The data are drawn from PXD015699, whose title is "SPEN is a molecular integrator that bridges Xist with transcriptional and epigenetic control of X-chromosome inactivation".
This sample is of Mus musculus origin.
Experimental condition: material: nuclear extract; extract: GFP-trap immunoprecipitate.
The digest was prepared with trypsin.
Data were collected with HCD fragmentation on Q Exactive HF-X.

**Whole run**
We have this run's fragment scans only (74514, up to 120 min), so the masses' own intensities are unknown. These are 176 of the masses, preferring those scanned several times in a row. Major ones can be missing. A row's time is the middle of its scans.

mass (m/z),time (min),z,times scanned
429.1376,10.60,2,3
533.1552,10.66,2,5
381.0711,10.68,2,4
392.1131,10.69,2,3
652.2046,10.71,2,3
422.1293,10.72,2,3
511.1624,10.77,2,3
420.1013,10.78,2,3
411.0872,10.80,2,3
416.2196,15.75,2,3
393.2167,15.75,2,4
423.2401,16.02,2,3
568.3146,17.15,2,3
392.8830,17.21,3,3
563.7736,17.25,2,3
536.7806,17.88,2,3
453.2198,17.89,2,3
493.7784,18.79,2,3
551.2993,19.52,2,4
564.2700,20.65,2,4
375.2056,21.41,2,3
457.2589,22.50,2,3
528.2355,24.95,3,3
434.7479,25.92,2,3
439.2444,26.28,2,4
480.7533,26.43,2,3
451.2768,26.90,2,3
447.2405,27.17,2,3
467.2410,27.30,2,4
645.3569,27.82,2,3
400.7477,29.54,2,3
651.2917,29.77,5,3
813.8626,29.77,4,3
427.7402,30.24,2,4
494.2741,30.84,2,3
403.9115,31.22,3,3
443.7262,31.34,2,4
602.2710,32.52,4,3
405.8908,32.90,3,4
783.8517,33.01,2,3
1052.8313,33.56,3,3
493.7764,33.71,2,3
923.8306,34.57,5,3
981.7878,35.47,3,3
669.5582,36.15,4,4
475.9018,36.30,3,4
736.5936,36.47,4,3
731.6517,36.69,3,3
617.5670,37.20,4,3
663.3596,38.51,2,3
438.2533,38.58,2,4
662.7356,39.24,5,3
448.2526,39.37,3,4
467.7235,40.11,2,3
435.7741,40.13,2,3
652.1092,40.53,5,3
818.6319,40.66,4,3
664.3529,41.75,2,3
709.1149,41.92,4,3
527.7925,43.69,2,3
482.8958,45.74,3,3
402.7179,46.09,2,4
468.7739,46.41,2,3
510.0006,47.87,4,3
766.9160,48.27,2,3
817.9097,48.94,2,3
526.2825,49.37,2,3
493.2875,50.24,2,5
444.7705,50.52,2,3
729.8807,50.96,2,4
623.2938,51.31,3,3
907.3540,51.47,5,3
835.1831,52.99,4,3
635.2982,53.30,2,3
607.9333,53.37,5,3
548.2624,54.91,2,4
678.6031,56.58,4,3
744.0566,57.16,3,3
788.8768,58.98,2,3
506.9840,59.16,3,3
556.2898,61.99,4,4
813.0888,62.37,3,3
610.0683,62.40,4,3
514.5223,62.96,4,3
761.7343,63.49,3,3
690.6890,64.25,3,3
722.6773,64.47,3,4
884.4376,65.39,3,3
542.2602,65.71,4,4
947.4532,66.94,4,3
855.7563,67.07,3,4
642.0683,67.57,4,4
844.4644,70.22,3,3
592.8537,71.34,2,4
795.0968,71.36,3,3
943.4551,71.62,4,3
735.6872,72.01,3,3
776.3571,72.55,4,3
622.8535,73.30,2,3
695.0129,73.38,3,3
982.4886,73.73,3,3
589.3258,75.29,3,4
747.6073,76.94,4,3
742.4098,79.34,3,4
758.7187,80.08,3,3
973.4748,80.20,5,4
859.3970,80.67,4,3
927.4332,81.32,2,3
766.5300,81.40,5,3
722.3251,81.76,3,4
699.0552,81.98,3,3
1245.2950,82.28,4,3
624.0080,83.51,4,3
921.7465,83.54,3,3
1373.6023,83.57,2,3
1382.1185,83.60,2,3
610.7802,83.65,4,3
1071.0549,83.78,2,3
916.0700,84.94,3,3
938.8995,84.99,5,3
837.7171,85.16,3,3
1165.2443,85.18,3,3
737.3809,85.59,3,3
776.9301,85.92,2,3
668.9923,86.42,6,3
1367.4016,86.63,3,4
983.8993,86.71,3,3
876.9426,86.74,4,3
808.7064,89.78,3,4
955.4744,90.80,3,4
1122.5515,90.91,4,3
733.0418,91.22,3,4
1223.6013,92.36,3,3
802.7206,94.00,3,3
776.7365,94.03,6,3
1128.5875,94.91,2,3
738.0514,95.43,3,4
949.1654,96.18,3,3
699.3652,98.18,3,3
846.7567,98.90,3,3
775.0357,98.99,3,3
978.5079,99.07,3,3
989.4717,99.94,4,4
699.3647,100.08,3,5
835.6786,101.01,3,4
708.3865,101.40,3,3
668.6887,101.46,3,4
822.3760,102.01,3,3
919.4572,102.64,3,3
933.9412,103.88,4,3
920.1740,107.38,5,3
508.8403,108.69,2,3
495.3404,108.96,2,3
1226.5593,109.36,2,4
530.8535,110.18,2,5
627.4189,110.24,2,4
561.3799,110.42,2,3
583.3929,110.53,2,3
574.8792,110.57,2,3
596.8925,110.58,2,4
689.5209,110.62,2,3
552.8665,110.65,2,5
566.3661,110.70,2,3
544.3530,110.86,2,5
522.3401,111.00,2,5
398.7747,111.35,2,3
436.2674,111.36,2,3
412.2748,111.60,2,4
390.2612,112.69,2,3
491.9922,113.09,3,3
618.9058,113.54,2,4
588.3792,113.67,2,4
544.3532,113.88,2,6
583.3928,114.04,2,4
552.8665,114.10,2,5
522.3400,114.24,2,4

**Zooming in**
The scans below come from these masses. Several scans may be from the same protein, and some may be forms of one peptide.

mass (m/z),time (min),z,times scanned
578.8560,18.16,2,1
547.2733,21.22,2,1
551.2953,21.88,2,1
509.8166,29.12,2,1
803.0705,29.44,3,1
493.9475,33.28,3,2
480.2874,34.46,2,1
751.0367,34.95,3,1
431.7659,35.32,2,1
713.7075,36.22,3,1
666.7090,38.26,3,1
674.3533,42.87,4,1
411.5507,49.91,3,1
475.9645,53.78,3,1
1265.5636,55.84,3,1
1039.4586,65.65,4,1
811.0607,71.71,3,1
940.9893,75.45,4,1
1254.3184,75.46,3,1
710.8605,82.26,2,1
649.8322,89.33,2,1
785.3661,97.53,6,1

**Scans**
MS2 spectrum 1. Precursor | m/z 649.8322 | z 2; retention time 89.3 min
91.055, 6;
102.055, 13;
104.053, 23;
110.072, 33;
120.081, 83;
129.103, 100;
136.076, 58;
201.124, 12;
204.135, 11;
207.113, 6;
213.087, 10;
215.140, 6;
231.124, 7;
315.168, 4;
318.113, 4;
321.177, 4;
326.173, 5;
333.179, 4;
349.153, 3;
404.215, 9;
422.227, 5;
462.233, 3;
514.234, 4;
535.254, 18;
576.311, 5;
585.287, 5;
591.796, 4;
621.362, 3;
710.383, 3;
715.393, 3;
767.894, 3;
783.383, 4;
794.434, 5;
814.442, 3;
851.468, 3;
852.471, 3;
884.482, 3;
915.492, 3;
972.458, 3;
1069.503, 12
Peak labels: -
First choice: not identified

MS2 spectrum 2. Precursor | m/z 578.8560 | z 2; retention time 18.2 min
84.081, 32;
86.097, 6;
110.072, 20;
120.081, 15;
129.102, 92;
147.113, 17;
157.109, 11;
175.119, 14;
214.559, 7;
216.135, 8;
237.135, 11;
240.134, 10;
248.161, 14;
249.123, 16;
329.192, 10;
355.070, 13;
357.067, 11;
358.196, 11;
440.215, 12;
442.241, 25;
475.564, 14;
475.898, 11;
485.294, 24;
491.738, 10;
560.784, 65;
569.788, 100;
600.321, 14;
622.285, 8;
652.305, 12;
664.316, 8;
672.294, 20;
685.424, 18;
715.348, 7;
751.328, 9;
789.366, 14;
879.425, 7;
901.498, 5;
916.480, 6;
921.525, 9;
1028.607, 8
Peak labels:
- 147.11: y1 +K
- 248.16: y2 +T
- 685.42: y6
- 1028.61: y9 +SKQ
- 216.14: b2 +KS
- 129.10: y1-18
- 84.08: immonium K-17
- 86.10: immonium L/I
First choice: KSKQPLQVTK
Est. probability: 90%
Looks chimeric with: RGLDDDRGPR, charge 2, m/z 578.79; its peaks: y1 175.12, y3 329.19, b4 442.24, y4 485.29, y5 600.32, b6 672.29, y6 715.35

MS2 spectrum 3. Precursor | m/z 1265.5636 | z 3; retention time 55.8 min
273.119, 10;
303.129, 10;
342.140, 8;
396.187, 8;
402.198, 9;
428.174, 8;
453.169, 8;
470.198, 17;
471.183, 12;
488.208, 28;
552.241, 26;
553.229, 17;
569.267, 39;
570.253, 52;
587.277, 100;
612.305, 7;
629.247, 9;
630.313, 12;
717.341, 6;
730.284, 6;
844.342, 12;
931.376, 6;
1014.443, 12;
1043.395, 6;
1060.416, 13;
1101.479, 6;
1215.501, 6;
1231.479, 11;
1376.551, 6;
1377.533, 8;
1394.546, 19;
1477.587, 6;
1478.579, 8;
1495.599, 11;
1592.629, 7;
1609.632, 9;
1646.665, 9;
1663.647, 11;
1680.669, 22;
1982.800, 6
Peak labels:
- 273.12: b3 +ANS
- 488.21: b5 +SQ
- 587.28: b6 +V
- 1014.44: b10
- 1101.48: b11 +S
- 1646.67: b16
- 342.14: b4-18
- 470.20: b5-18
- 471.18: b5-17
- 569.27: b6-18
- 570.25: b6-17
- 303.13: int(SSQ)
- 402.20: int(SSQV)
- 428.17: int(PSNE)
- 629.25: int(PSNESN)
First choice: ANSSQVPSNESNTNSEGNYTNASTNSTSVTSSTATVVS
Est. probability: 60%
Could also be: another sequence or form (confidence 40%)

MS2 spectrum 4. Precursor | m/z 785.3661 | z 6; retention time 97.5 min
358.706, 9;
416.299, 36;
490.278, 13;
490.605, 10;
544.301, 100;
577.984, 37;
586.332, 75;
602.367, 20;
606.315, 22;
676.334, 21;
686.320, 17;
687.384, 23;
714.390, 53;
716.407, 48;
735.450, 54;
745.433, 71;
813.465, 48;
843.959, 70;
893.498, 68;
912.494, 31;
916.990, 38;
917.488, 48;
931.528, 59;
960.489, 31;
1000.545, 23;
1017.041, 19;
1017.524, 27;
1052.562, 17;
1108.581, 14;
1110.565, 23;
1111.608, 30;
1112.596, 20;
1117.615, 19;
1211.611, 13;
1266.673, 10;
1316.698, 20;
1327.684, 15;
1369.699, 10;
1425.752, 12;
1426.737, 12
Peak labels: -
First choice: unidentified

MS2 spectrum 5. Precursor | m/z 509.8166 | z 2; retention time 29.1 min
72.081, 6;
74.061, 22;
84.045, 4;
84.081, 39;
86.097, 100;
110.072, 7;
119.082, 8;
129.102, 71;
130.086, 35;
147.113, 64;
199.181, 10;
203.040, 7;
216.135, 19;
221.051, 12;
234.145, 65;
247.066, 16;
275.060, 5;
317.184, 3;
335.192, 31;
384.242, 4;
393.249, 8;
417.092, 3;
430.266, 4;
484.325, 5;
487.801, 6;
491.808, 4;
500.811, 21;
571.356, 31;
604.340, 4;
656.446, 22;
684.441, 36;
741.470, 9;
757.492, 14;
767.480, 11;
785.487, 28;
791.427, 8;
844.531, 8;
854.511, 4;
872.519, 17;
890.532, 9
Peak labels:
- 147.11: y1 +K
- 234.15: y2 +S
- 335.19: y3 +T
- 484.33: b4
- 571.36: b5 +S
- 684.44: b6 +I
- 785.49: b7 +T
- 393.25: b7^2
- 872.52: b8 +S
- 129.10: y1-18
- 130.09: y1-17
- 216.14: y2-18
- 317.18: y3-18
- 430.27: y4-18
- 767.48: b7-18
- 384.24: b7-18^2
- 854.51: b8-18
- 656.45: a6
- 757.49: a7
- 844.53: a8
- 500.81: precursor-18^2
- 74.06: immonium T
- 84.08: immonium K-17
- 86.10: immonium L/I
First choice: RLLTSITSK
Est. probability: 90%

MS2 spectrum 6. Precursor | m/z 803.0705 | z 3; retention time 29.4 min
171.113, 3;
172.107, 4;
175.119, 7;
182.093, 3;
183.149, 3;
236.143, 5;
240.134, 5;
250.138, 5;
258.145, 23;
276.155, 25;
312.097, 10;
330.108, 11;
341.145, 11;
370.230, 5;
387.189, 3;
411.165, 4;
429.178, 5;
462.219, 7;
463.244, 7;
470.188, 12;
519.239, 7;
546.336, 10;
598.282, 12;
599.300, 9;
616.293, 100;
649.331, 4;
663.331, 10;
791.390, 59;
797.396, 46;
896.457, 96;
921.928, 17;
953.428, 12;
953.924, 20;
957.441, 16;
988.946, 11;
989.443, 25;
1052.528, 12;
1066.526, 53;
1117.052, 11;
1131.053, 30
Peak labels:
- 276.16: y2 +EK
- 462.22: y4 +GE
- 519.24: y5 +G
- 616.29: y6 +P
- 370.23: b3 +RGR
- 250.14: b4^2 +E
- 463.24: b8^2
- 599.30: b11^2 +ASN
- 663.33: b12^2 +Q
- 791.39: b14^2 +QQ
- 896.46: b16^2 +PL
- 1066.53: b20^2
- 1131.05: b21^2 +E
- 258.15: y2-18
- 387.19: y3-18
- 598.28: y6-18
- 1117.05: y21-18^2
- 797.40: precursor-17^3
- 341.15: int(PGGE)
- 470.19: int(PGGEE)
First choice: RGREPLSEASNQQQPLPGGEEK
Est. probability: 99%

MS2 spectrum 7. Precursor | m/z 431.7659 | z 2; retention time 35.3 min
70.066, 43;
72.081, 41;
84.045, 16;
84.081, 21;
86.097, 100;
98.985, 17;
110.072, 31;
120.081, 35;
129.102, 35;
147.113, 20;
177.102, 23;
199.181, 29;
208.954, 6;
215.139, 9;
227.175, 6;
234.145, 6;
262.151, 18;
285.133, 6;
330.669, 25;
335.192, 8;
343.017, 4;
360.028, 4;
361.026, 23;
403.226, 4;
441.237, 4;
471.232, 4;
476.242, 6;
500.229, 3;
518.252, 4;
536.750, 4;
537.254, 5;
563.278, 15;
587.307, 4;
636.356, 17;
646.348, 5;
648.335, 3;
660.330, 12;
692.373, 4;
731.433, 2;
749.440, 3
Against scan 5, the neutral mass is about 156.10 Da lighter. Shared peaks include that scan's y1, y2 and y3.
Peak labels:
- 147.11: y1 +K
- 234.15: y2 +S
- 335.19: y3 +T
- 636.36: y6 +TSI
- 749.44: y7 +L
- 227.18: b2 +LL
- 129.10: y1-18
- 731.43: y7-18
- 199.18: a2
- 84.08: immonium K-17
- 86.10: immonium L/I
First choice: LLTSITSK
Est. probability: 99%

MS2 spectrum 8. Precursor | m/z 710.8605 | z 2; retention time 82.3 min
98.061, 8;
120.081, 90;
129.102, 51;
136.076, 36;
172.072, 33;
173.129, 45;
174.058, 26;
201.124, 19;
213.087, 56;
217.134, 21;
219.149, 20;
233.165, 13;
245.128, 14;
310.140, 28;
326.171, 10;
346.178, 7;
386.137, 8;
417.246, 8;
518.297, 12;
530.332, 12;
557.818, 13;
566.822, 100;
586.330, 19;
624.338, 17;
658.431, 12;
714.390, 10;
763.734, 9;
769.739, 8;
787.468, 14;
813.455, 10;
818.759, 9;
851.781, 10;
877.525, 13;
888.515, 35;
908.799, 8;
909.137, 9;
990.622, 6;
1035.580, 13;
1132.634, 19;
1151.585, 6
Peak labels:
- 417.25: y3 +LER
- 530.33: y4 +L
- 658.43: y5 +K
- 787.47: y6 +E
- 888.52: y7 +T
- 1035.58: y8 +F
- 518.30: y8^2
- 1132.63: y9 +P
- 566.82: y9^2
- 624.34: y10^2 +D
- 174.06: b1 +[Acetyl]-M
- 386.14: b3 +DP
- 557.82: y9-18^2
- 213.09: int(DP)
- 217.13: int(PF-28)
- 245.13: int(PF)
- 346.18: int(PFT)
- 120.08: immonium F
First choice: [Acetyl]-MDPFTEKLLER
Est. probability: 99%

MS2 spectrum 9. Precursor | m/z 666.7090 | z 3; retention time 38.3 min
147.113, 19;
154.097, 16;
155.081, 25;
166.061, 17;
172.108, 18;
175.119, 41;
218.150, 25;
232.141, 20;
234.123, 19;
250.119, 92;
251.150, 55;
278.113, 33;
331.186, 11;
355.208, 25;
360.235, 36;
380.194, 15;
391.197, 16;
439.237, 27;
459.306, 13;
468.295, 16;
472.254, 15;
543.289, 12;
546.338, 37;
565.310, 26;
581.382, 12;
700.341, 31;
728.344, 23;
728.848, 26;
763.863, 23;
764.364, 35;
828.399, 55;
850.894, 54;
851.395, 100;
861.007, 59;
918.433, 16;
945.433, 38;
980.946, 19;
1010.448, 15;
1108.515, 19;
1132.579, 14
Peak labels:
- 147.11: y1 +K
- 218.15: y2 +A
- 355.21: y3 +H
- 468.30: y4 +L
- 581.38: y5 +I
- 861.01: y15^2
- 278.11: b2 +NY
- 391.20: b3 +L
- 250.12: a2
First choice: NYLKERGDQTVLILHAK
Est. probability: 90%

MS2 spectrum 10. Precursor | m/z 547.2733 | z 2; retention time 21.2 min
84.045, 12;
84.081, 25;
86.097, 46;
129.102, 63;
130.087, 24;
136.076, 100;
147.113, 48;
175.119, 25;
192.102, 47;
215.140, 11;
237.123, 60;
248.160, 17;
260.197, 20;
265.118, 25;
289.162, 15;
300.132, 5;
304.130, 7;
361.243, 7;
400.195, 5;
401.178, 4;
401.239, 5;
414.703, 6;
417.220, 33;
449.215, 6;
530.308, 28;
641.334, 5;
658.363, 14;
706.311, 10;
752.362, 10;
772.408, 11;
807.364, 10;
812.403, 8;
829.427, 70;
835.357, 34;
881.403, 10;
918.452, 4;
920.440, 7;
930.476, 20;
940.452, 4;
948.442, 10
Peak labels:
- 175.12: y1 +R
- 289.16: y2 +N
- 417.22: y3 +Q
- 530.31: y4 +I
- 658.36: y5 +Q
- 772.41: y6 +N
- 829.43: y7 +G
- 930.48: y8 +T
- 265.12: b2 +YT
- 400.20: y3-17
- 641.33: y5-17
- 812.40: y7-17
- 304.13: b3-18
- 237.12: a2
- 300.13: int(GNQ)
- 401.18: int(TGNQ)
- 84.05: immonium Q-17
- 86.10: immonium L/I
- 136.08: immonium Y
First choice: YTGNQIQNR
Est. probability: 99%

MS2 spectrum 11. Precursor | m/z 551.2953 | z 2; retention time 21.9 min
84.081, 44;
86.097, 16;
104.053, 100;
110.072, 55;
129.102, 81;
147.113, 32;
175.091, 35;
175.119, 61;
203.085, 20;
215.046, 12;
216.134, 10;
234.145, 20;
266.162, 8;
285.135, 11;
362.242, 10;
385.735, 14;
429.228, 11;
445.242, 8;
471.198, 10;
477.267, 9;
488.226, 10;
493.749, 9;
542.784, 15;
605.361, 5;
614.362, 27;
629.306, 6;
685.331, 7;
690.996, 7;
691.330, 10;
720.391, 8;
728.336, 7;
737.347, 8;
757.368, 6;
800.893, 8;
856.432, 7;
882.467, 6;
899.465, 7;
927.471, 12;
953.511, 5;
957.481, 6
Peak labels:
- 175.12: y1 +R
- 614.36: y6
- 385.74: y7^2 +R
- 203.09: b2 +MA
- 488.23: b4 +ER
- 757.37: b7 +PTA
- 856.43: b8 +V
- 927.47: b9 +A
- 953.51: y9-17
- 471.20: b4-17
- 175.09: a2
- 542.78: precursor-17^2
- 104.05: immonium M
First choice: MAERPTAVAR
Est. probability: 99%

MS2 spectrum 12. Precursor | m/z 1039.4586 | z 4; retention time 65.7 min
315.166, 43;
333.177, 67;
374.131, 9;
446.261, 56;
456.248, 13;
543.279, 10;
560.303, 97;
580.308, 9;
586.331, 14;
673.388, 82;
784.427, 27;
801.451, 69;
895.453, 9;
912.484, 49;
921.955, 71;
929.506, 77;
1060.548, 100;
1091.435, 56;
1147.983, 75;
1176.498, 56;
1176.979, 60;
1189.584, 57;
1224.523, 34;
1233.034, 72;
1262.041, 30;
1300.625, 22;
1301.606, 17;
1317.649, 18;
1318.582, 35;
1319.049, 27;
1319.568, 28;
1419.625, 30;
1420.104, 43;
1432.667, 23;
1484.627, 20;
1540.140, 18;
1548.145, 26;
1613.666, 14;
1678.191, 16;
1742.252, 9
Peak labels: -
First choice: none found

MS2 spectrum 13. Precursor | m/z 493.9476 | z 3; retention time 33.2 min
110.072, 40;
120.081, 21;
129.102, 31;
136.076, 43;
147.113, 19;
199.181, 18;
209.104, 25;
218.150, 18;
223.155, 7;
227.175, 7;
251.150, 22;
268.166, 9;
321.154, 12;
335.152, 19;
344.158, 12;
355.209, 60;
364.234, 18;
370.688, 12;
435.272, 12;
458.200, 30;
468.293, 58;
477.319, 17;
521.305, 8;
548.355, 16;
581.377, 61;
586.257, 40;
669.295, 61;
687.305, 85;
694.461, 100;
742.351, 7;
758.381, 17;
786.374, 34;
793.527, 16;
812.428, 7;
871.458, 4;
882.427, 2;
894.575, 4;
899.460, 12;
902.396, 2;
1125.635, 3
Relative to scan 9, this peptide measures about 518.28 Da lighter. The peaks in common include scan 9's y1, y2, y3, y4 and y5.
Peak labels:
- 147.11: y1 +K
- 218.15: y2 +A
- 355.21: y3 +H
- 468.29: y4 +L
- 581.38: y5 +I
- 694.46: y6 +L
- 793.53: y7 +V
- 894.58: y8 +T
- 458.20: b4
- 586.26: b5 +Q
- 687.31: b6 +T
- 344.16: b6^2
- 786.37: b7 +V
- 899.46: b8 +L
- 1125.64: b10 +IL
- 129.10: y1-18
- 669.30: b6-18
- 335.15: b6-18^2
- 882.43: b8-17
- 758.38: a7
- 871.46: a8
- 199.18: int(LI-28)
- 209.10: int(HA)
- 223.16: int(LH-28)
- 227.18: int(LI)
- 251.15: int(LH)
- 364.23: int(ILH)
- 435.27: int(ILHA)
- 477.32: int(LILH)
- 110.07: immonium H
First choice: ERGDQTVLILHAK
Est. probability: 99%

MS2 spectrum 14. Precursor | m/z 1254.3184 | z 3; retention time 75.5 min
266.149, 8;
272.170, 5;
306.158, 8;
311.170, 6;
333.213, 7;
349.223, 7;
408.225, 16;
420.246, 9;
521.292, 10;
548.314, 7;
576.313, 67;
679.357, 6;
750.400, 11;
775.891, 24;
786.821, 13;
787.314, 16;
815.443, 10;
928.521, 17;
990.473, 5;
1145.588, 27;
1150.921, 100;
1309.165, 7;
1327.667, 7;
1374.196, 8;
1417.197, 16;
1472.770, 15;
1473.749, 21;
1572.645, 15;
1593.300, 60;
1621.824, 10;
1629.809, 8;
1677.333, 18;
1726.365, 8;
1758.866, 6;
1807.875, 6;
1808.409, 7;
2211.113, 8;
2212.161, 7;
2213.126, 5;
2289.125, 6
Peak labels:
- 333.21: y3 +SVK
- 420.25: y4 +S
- 521.29: y5 +T
- 679.36: y7 +SA
- 750.40: y8 +A
- 775.89: y16^2
- 2289.13: y24
- 1309.17: y28^2
- 1417.20: y30^2 +SE
- 1473.75: y31^2 +I
- 1593.30: y34^2 +PAA
- 1677.33: y36^2 +PA
- 1150.92: y37^3 +P
- 311.17: b3 +[Gln->pyro-Glu]-QAK
- 408.23: b4 +P
- 576.31: b6 +PA
- 815.44: b9 +PAA
- 928.52: b10 +I
- 1472.77: b16
- 548.31: a6
- 266.15: int(PPA)
First choice: [Gln->pyro-Glu]-QAKPPAPAAISESVAAPAALLSADRGLNSGSEASATSSVK
Est. probability: 90%

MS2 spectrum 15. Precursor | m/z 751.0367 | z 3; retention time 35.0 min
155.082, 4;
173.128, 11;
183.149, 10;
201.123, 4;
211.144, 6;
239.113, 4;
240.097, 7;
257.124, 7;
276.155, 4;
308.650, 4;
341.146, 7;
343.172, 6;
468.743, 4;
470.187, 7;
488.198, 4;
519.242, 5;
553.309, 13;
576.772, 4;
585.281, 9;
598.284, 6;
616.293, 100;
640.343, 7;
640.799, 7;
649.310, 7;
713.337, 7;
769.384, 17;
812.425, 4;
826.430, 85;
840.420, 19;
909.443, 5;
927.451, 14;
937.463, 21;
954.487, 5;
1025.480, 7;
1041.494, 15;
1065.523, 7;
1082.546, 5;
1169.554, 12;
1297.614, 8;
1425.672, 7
Relative to scan 6, the neutral mass is about 156.10 Da lighter. Shared peaks include that scan's y2, y5 and y6. Shifted by that mass, divided by the ion's charge: scan 6's b12^2 to 585.28 (b11^2 here), b14^2 to 713.34 (b13^2 here).
Peak labels:
- 276.16: y2 +EK
- 519.24: y5 +GGE
- 616.29: y6 +P
- 308.65: y6^2
- 826.43: y8 +PL
- 954.49: y9 +Q
- 1082.55: y10 +Q
- 343.17: b3 +GRE
- 553.31: b5 +PL
- 640.34: b6 +S
- 769.38: b7 +E
- 840.42: b8 +A
- 927.45: b9 +S
- 1041.49: b10 +N
- 1169.55: b11 +Q
- 585.28: b11^2
- 1297.61: b12 +Q
- 649.31: b12^2
- 1425.67: b13 +Q
- 713.34: b13^2
- 598.28: y6-18
- 937.46: y9-17
- 468.74: y9-18^2
- 1065.52: y10-17
- 909.44: b9-18
- 576.77: b11-17^2
- 640.80: b12-17^2
- 812.43: a8
- 155.08: int(PG)
- 173.13: int(LS-28)
- 183.15: int(PL-28)
- 201.12: int(LS)
- 211.14: int(PL)
- 257.12: int(QQ)
- 341.15: int(PGGE)
- 470.19: int(PGGEE)
First choice: GREPLSEASNQQQPLPGGEEK
Est. probability: 99%

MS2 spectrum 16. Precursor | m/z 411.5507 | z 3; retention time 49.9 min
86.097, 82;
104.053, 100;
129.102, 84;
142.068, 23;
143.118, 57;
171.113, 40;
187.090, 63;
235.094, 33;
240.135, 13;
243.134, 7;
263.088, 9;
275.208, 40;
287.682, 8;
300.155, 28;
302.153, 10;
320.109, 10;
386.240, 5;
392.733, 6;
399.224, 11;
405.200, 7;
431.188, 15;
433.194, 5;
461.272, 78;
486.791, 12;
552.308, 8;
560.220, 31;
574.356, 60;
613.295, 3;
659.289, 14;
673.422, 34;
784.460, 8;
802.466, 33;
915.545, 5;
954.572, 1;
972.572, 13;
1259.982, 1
Peak labels:
- 461.27: y4
- 574.36: y5 +I
- 287.68: y5^2
- 243.13: b2 +EL
- 659.29: b6
- 129.10: y1-18
- 86.10: immonium L/I
First choice: ELVDDSITNVK
Est. probability: 90%
Looks chimeric with: MMGLEVLGEKK, charge 3, m/z 412.22; its peaks: b2 263.09, y2 275.21, b3 320.11, b4 433.19, y6 673.42, y7 802.47, y9 972.57

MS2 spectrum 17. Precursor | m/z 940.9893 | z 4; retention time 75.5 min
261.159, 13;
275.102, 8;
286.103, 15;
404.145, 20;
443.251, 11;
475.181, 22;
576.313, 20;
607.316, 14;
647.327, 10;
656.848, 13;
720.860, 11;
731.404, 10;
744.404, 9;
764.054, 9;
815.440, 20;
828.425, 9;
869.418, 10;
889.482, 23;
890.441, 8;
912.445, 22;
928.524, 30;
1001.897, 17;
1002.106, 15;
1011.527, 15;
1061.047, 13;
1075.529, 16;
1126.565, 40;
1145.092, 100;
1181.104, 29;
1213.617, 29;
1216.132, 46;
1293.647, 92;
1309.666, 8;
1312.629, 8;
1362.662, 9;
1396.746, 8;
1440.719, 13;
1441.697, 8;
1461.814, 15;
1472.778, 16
Same neutral mass as scan 14, in a different charge state and at about the same time. Recurring here: scan 14's b6, b9, b10 and b16.
Peak labels:
- 912.45: y19^2
- 1061.05: y22^2 +ALL
- 1145.09: y24^2 +PA
- 1216.13: y26^2 +AA
- 576.31: b6
- 744.40: b8 +PA
- 815.44: b9 +A
- 928.52: b10 +I
- 1472.78: b16
- 1213.62: b13-18
- 607.32: b13-18^2
- 656.85: b14-18^2
First choice: [Gln->pyro-Glu]-QAKPPAPAAISESVAAPAALLSADRGLNSGSEASATSSVK
Est. probability: 60%
Could also be: another sequence or form (confidence 40%)

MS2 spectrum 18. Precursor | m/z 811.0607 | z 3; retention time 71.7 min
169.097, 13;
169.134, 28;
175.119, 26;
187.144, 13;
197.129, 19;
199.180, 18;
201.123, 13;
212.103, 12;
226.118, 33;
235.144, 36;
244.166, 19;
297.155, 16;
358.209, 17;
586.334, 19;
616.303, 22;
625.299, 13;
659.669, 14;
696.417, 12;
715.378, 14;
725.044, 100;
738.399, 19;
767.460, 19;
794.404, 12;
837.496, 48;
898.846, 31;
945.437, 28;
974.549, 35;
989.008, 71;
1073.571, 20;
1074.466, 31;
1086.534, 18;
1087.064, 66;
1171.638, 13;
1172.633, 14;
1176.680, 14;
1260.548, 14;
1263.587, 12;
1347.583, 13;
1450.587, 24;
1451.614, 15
Peak labels:
- 616.30: y6
- 715.38: y7 +V
- 945.44: y9 +DD
- 1074.47: y10 +E
- 1260.55: y11 +W
- 1347.58: y12 +S
- 1450.59: y13 +C
- 696.42: b7
- 767.46: b8 +A
- 1171.64: b12
- 201.12: y2-17
- 1172.63: b12 iso1
First choice: GRLANLAATICSWEDDVSHSSAK
Est. probability: 90%

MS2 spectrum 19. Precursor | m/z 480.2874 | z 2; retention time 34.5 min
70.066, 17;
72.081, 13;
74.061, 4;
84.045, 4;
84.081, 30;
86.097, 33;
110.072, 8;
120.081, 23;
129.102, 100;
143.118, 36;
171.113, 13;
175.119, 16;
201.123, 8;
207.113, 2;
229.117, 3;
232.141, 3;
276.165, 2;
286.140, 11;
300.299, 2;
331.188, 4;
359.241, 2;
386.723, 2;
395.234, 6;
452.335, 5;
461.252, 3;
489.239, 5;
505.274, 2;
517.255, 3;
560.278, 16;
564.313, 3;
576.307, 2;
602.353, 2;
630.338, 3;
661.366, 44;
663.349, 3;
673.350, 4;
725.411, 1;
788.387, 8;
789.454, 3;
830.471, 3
Peak labels:
- 175.12: y1 +R
- 564.31: y4 +FLE
- 661.37: y5 +P
- 331.19: y5^2
- 789.45: y6 +K
- 395.23: y6^2
- 171.11: b2 +GI
- 386.72: y6-17^2
- 143.12: a2
- 70.07: immonium P
- 84.05: immonium E-18
- 84.08: immonium K-17
- 86.10: immonium L/I
- 120.08: immonium F
First choice: GIKPFLER
Est. probability: 55%
Could also be: another sequence or form (confidence 45%)
Looks chimeric with: GLDIAQEGR, charge 2, m/z 479.75; its peaks: y2 232.14, b3 286.14, y4 489.24, y5 560.28, y7 788.39

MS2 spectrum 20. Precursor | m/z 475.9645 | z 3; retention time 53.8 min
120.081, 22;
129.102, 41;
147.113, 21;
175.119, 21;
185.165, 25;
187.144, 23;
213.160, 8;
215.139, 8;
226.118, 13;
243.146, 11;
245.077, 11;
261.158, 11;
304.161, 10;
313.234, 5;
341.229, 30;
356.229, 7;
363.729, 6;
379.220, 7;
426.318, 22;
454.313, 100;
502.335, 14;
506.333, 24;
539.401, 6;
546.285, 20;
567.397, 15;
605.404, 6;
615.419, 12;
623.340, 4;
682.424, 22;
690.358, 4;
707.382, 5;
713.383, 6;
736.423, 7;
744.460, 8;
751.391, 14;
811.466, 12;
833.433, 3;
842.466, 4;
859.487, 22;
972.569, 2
Peak labels:
- 147.11: y1 +K
- 502.34: y4 +NKL
- 615.42: y5 +L
- 744.46: y6 +E
- 859.49: y7 +D
- 972.57: y8 +I
- 341.23: b3 +RAL
- 454.31: b4 +L
- 567.40: b5 +I
- 682.42: b6 +D
- 811.47: b7 +E
- 129.10: y1-18
- 363.73: y6-18^2
- 842.47: y7-17
- 313.23: a3
- 426.32: a4
- 539.40: a5
- 243.15: int(NK)
- 245.08: int(DE)
- 356.23: int(LNK)
First choice: RALLIDELNKLK
Est. probability: 99%

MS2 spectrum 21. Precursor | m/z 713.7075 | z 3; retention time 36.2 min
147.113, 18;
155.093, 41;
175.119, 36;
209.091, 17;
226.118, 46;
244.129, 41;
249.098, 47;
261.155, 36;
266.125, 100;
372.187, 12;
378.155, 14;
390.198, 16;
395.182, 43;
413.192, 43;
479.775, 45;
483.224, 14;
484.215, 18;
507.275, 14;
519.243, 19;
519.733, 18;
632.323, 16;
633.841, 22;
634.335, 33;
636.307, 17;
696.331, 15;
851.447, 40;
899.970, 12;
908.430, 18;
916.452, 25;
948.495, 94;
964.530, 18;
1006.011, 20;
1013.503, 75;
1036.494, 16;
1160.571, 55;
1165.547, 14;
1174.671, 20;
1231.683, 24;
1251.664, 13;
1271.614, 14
Peak labels:
- 147.11: y1 +K
- 507.28: y5
- 851.45: y9
- 964.53: y10 +L
- 1174.67: y12 +PL
- 1231.68: y13 +G
- 899.97: y19^2
- 948.50: y20^2 +P
- 1006.01: y21^2 +D
- 244.13: b2 +KD
- 908.43: b9
- 483.22: b10^2 +G
- 226.12: b2-18
First choice: KDPSSNAAHGPLLSASVSSSVK
Est. probability: 90%
Looks chimeric with: HQFPHFLEENK, charge 2, m/z 713.35; its peaks: y2 261.16, b2 266.13, y3 390.20, b3 413.19, y4 519.24, y5 632.32, y7 916.45, y8 1013.50, b8 1036.49, y9 1160.57, b9 1165.55

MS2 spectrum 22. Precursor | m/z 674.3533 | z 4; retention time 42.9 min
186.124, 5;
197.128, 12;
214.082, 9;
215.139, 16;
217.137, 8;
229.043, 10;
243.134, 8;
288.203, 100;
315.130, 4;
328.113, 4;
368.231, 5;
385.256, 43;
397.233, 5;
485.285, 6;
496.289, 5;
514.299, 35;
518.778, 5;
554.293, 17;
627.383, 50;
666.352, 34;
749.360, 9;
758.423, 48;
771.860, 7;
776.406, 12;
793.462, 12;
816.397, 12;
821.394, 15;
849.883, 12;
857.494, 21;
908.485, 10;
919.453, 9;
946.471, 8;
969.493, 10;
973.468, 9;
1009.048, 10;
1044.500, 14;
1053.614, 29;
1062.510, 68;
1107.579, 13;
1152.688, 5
Peak labels:
- 288.20: y2 +IR
- 385.26: y3 +P
- 514.30: y4 +E
- 627.38: y5 +L
- 758.42: y6 +M
- 857.49: y7 +V
- 1053.61: y9 +PV
- 1152.69: y10 +V
- 1009.05: y19^2
- 771.86: b17^2
- 821.39: b18^2 +V
- 919.45: b20^2 +PV
- 368.23: y3-17
- 496.29: y4-18
- 214.08: b3-18
- 197.13: int(VP)
- 215.14: int(LE-28)
- 243.13: int(LE)
- 315.13: int(AGAD)
First choice: GSSGSSSKPAGADSTHKVPVVMLEPIR
Est. probability: 90%

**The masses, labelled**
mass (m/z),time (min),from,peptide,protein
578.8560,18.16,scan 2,KSKQPLQVTK,Mcrs1
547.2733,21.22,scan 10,YTGNQIQNR,Trim24
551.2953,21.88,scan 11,MAERPTAVAR,Anln
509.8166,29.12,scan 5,RLLTSITSK,Anln
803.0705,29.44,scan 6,RGREPLSEASNQQQPLPGGEEK,Anln
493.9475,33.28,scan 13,ERGDQTVLILHAK,Rbpj
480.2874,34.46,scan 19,GIKPFLER (uncertain),"Anln, if the peptide is right"
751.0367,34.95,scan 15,GREPLSEASNQQQPLPGGEEK,Anln
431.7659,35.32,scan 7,LLTSITSK,Anln
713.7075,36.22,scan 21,KDPSSNAAHGPLLSASVSSSVK,Anln
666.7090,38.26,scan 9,NYLKERGDQTVLILHAK,Rbpj
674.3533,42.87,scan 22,GSSGSSSKPAGADSTHKVPVVMLEPIR,Trim24
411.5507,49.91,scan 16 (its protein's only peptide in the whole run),ELVDDSITNVK,Pcmt1 (rests on one peptide)
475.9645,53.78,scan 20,RALLIDELNKLK,Anln
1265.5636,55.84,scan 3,ANSSQVPSNESNTNSEGNYTNASTNSTSVTSSTATVVS (uncertain),"Rbpj, if the peptide is right"
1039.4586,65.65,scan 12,unlabelled,-
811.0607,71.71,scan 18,GRLANLAATICSWEDDVSHSSAK,Anln
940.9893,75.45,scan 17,[Gln->pyro-Glu]-QAKPPAPAAISESVAAPAALLSADRGLNSGSEASATSSVK (uncertain),"Anln, if the peptide is right"
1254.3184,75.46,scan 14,[Gln->pyro-Glu]-QAKPPAPAAISESVAAPAALLSADRGLNSGSEASATSSVK,Anln
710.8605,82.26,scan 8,[Acetyl]-MDPFTEKLLER,Anln
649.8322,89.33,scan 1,unlabelled,-
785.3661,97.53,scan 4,unlabelled,-

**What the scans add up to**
- Scans 5, 6, 7, 8, 11, 14, 15, 18, 20 and 21: 10 peptides of Anillin (Anln, Q8K298). These scans cover residues 1-11, 23-32, 39-60, 103-142, 198-220, 269-290, 765-776 and 906-914 of its 1121 residues. Scans 17 and 19 may belong here too.
- Scans 9 and 13: 2 peptides of Recombining binding protein suppressor of hairless (Rbpj, P31266). These scans cover residues 64-80 of its 526 residues. Scan 3 may belong here too.
- Scans 10 and 22: 2 peptides of Transcription intermediary factor 1-alpha (Trim24, Q64127). These scans cover residues 286-294 and 696-722 of its 1051 residues.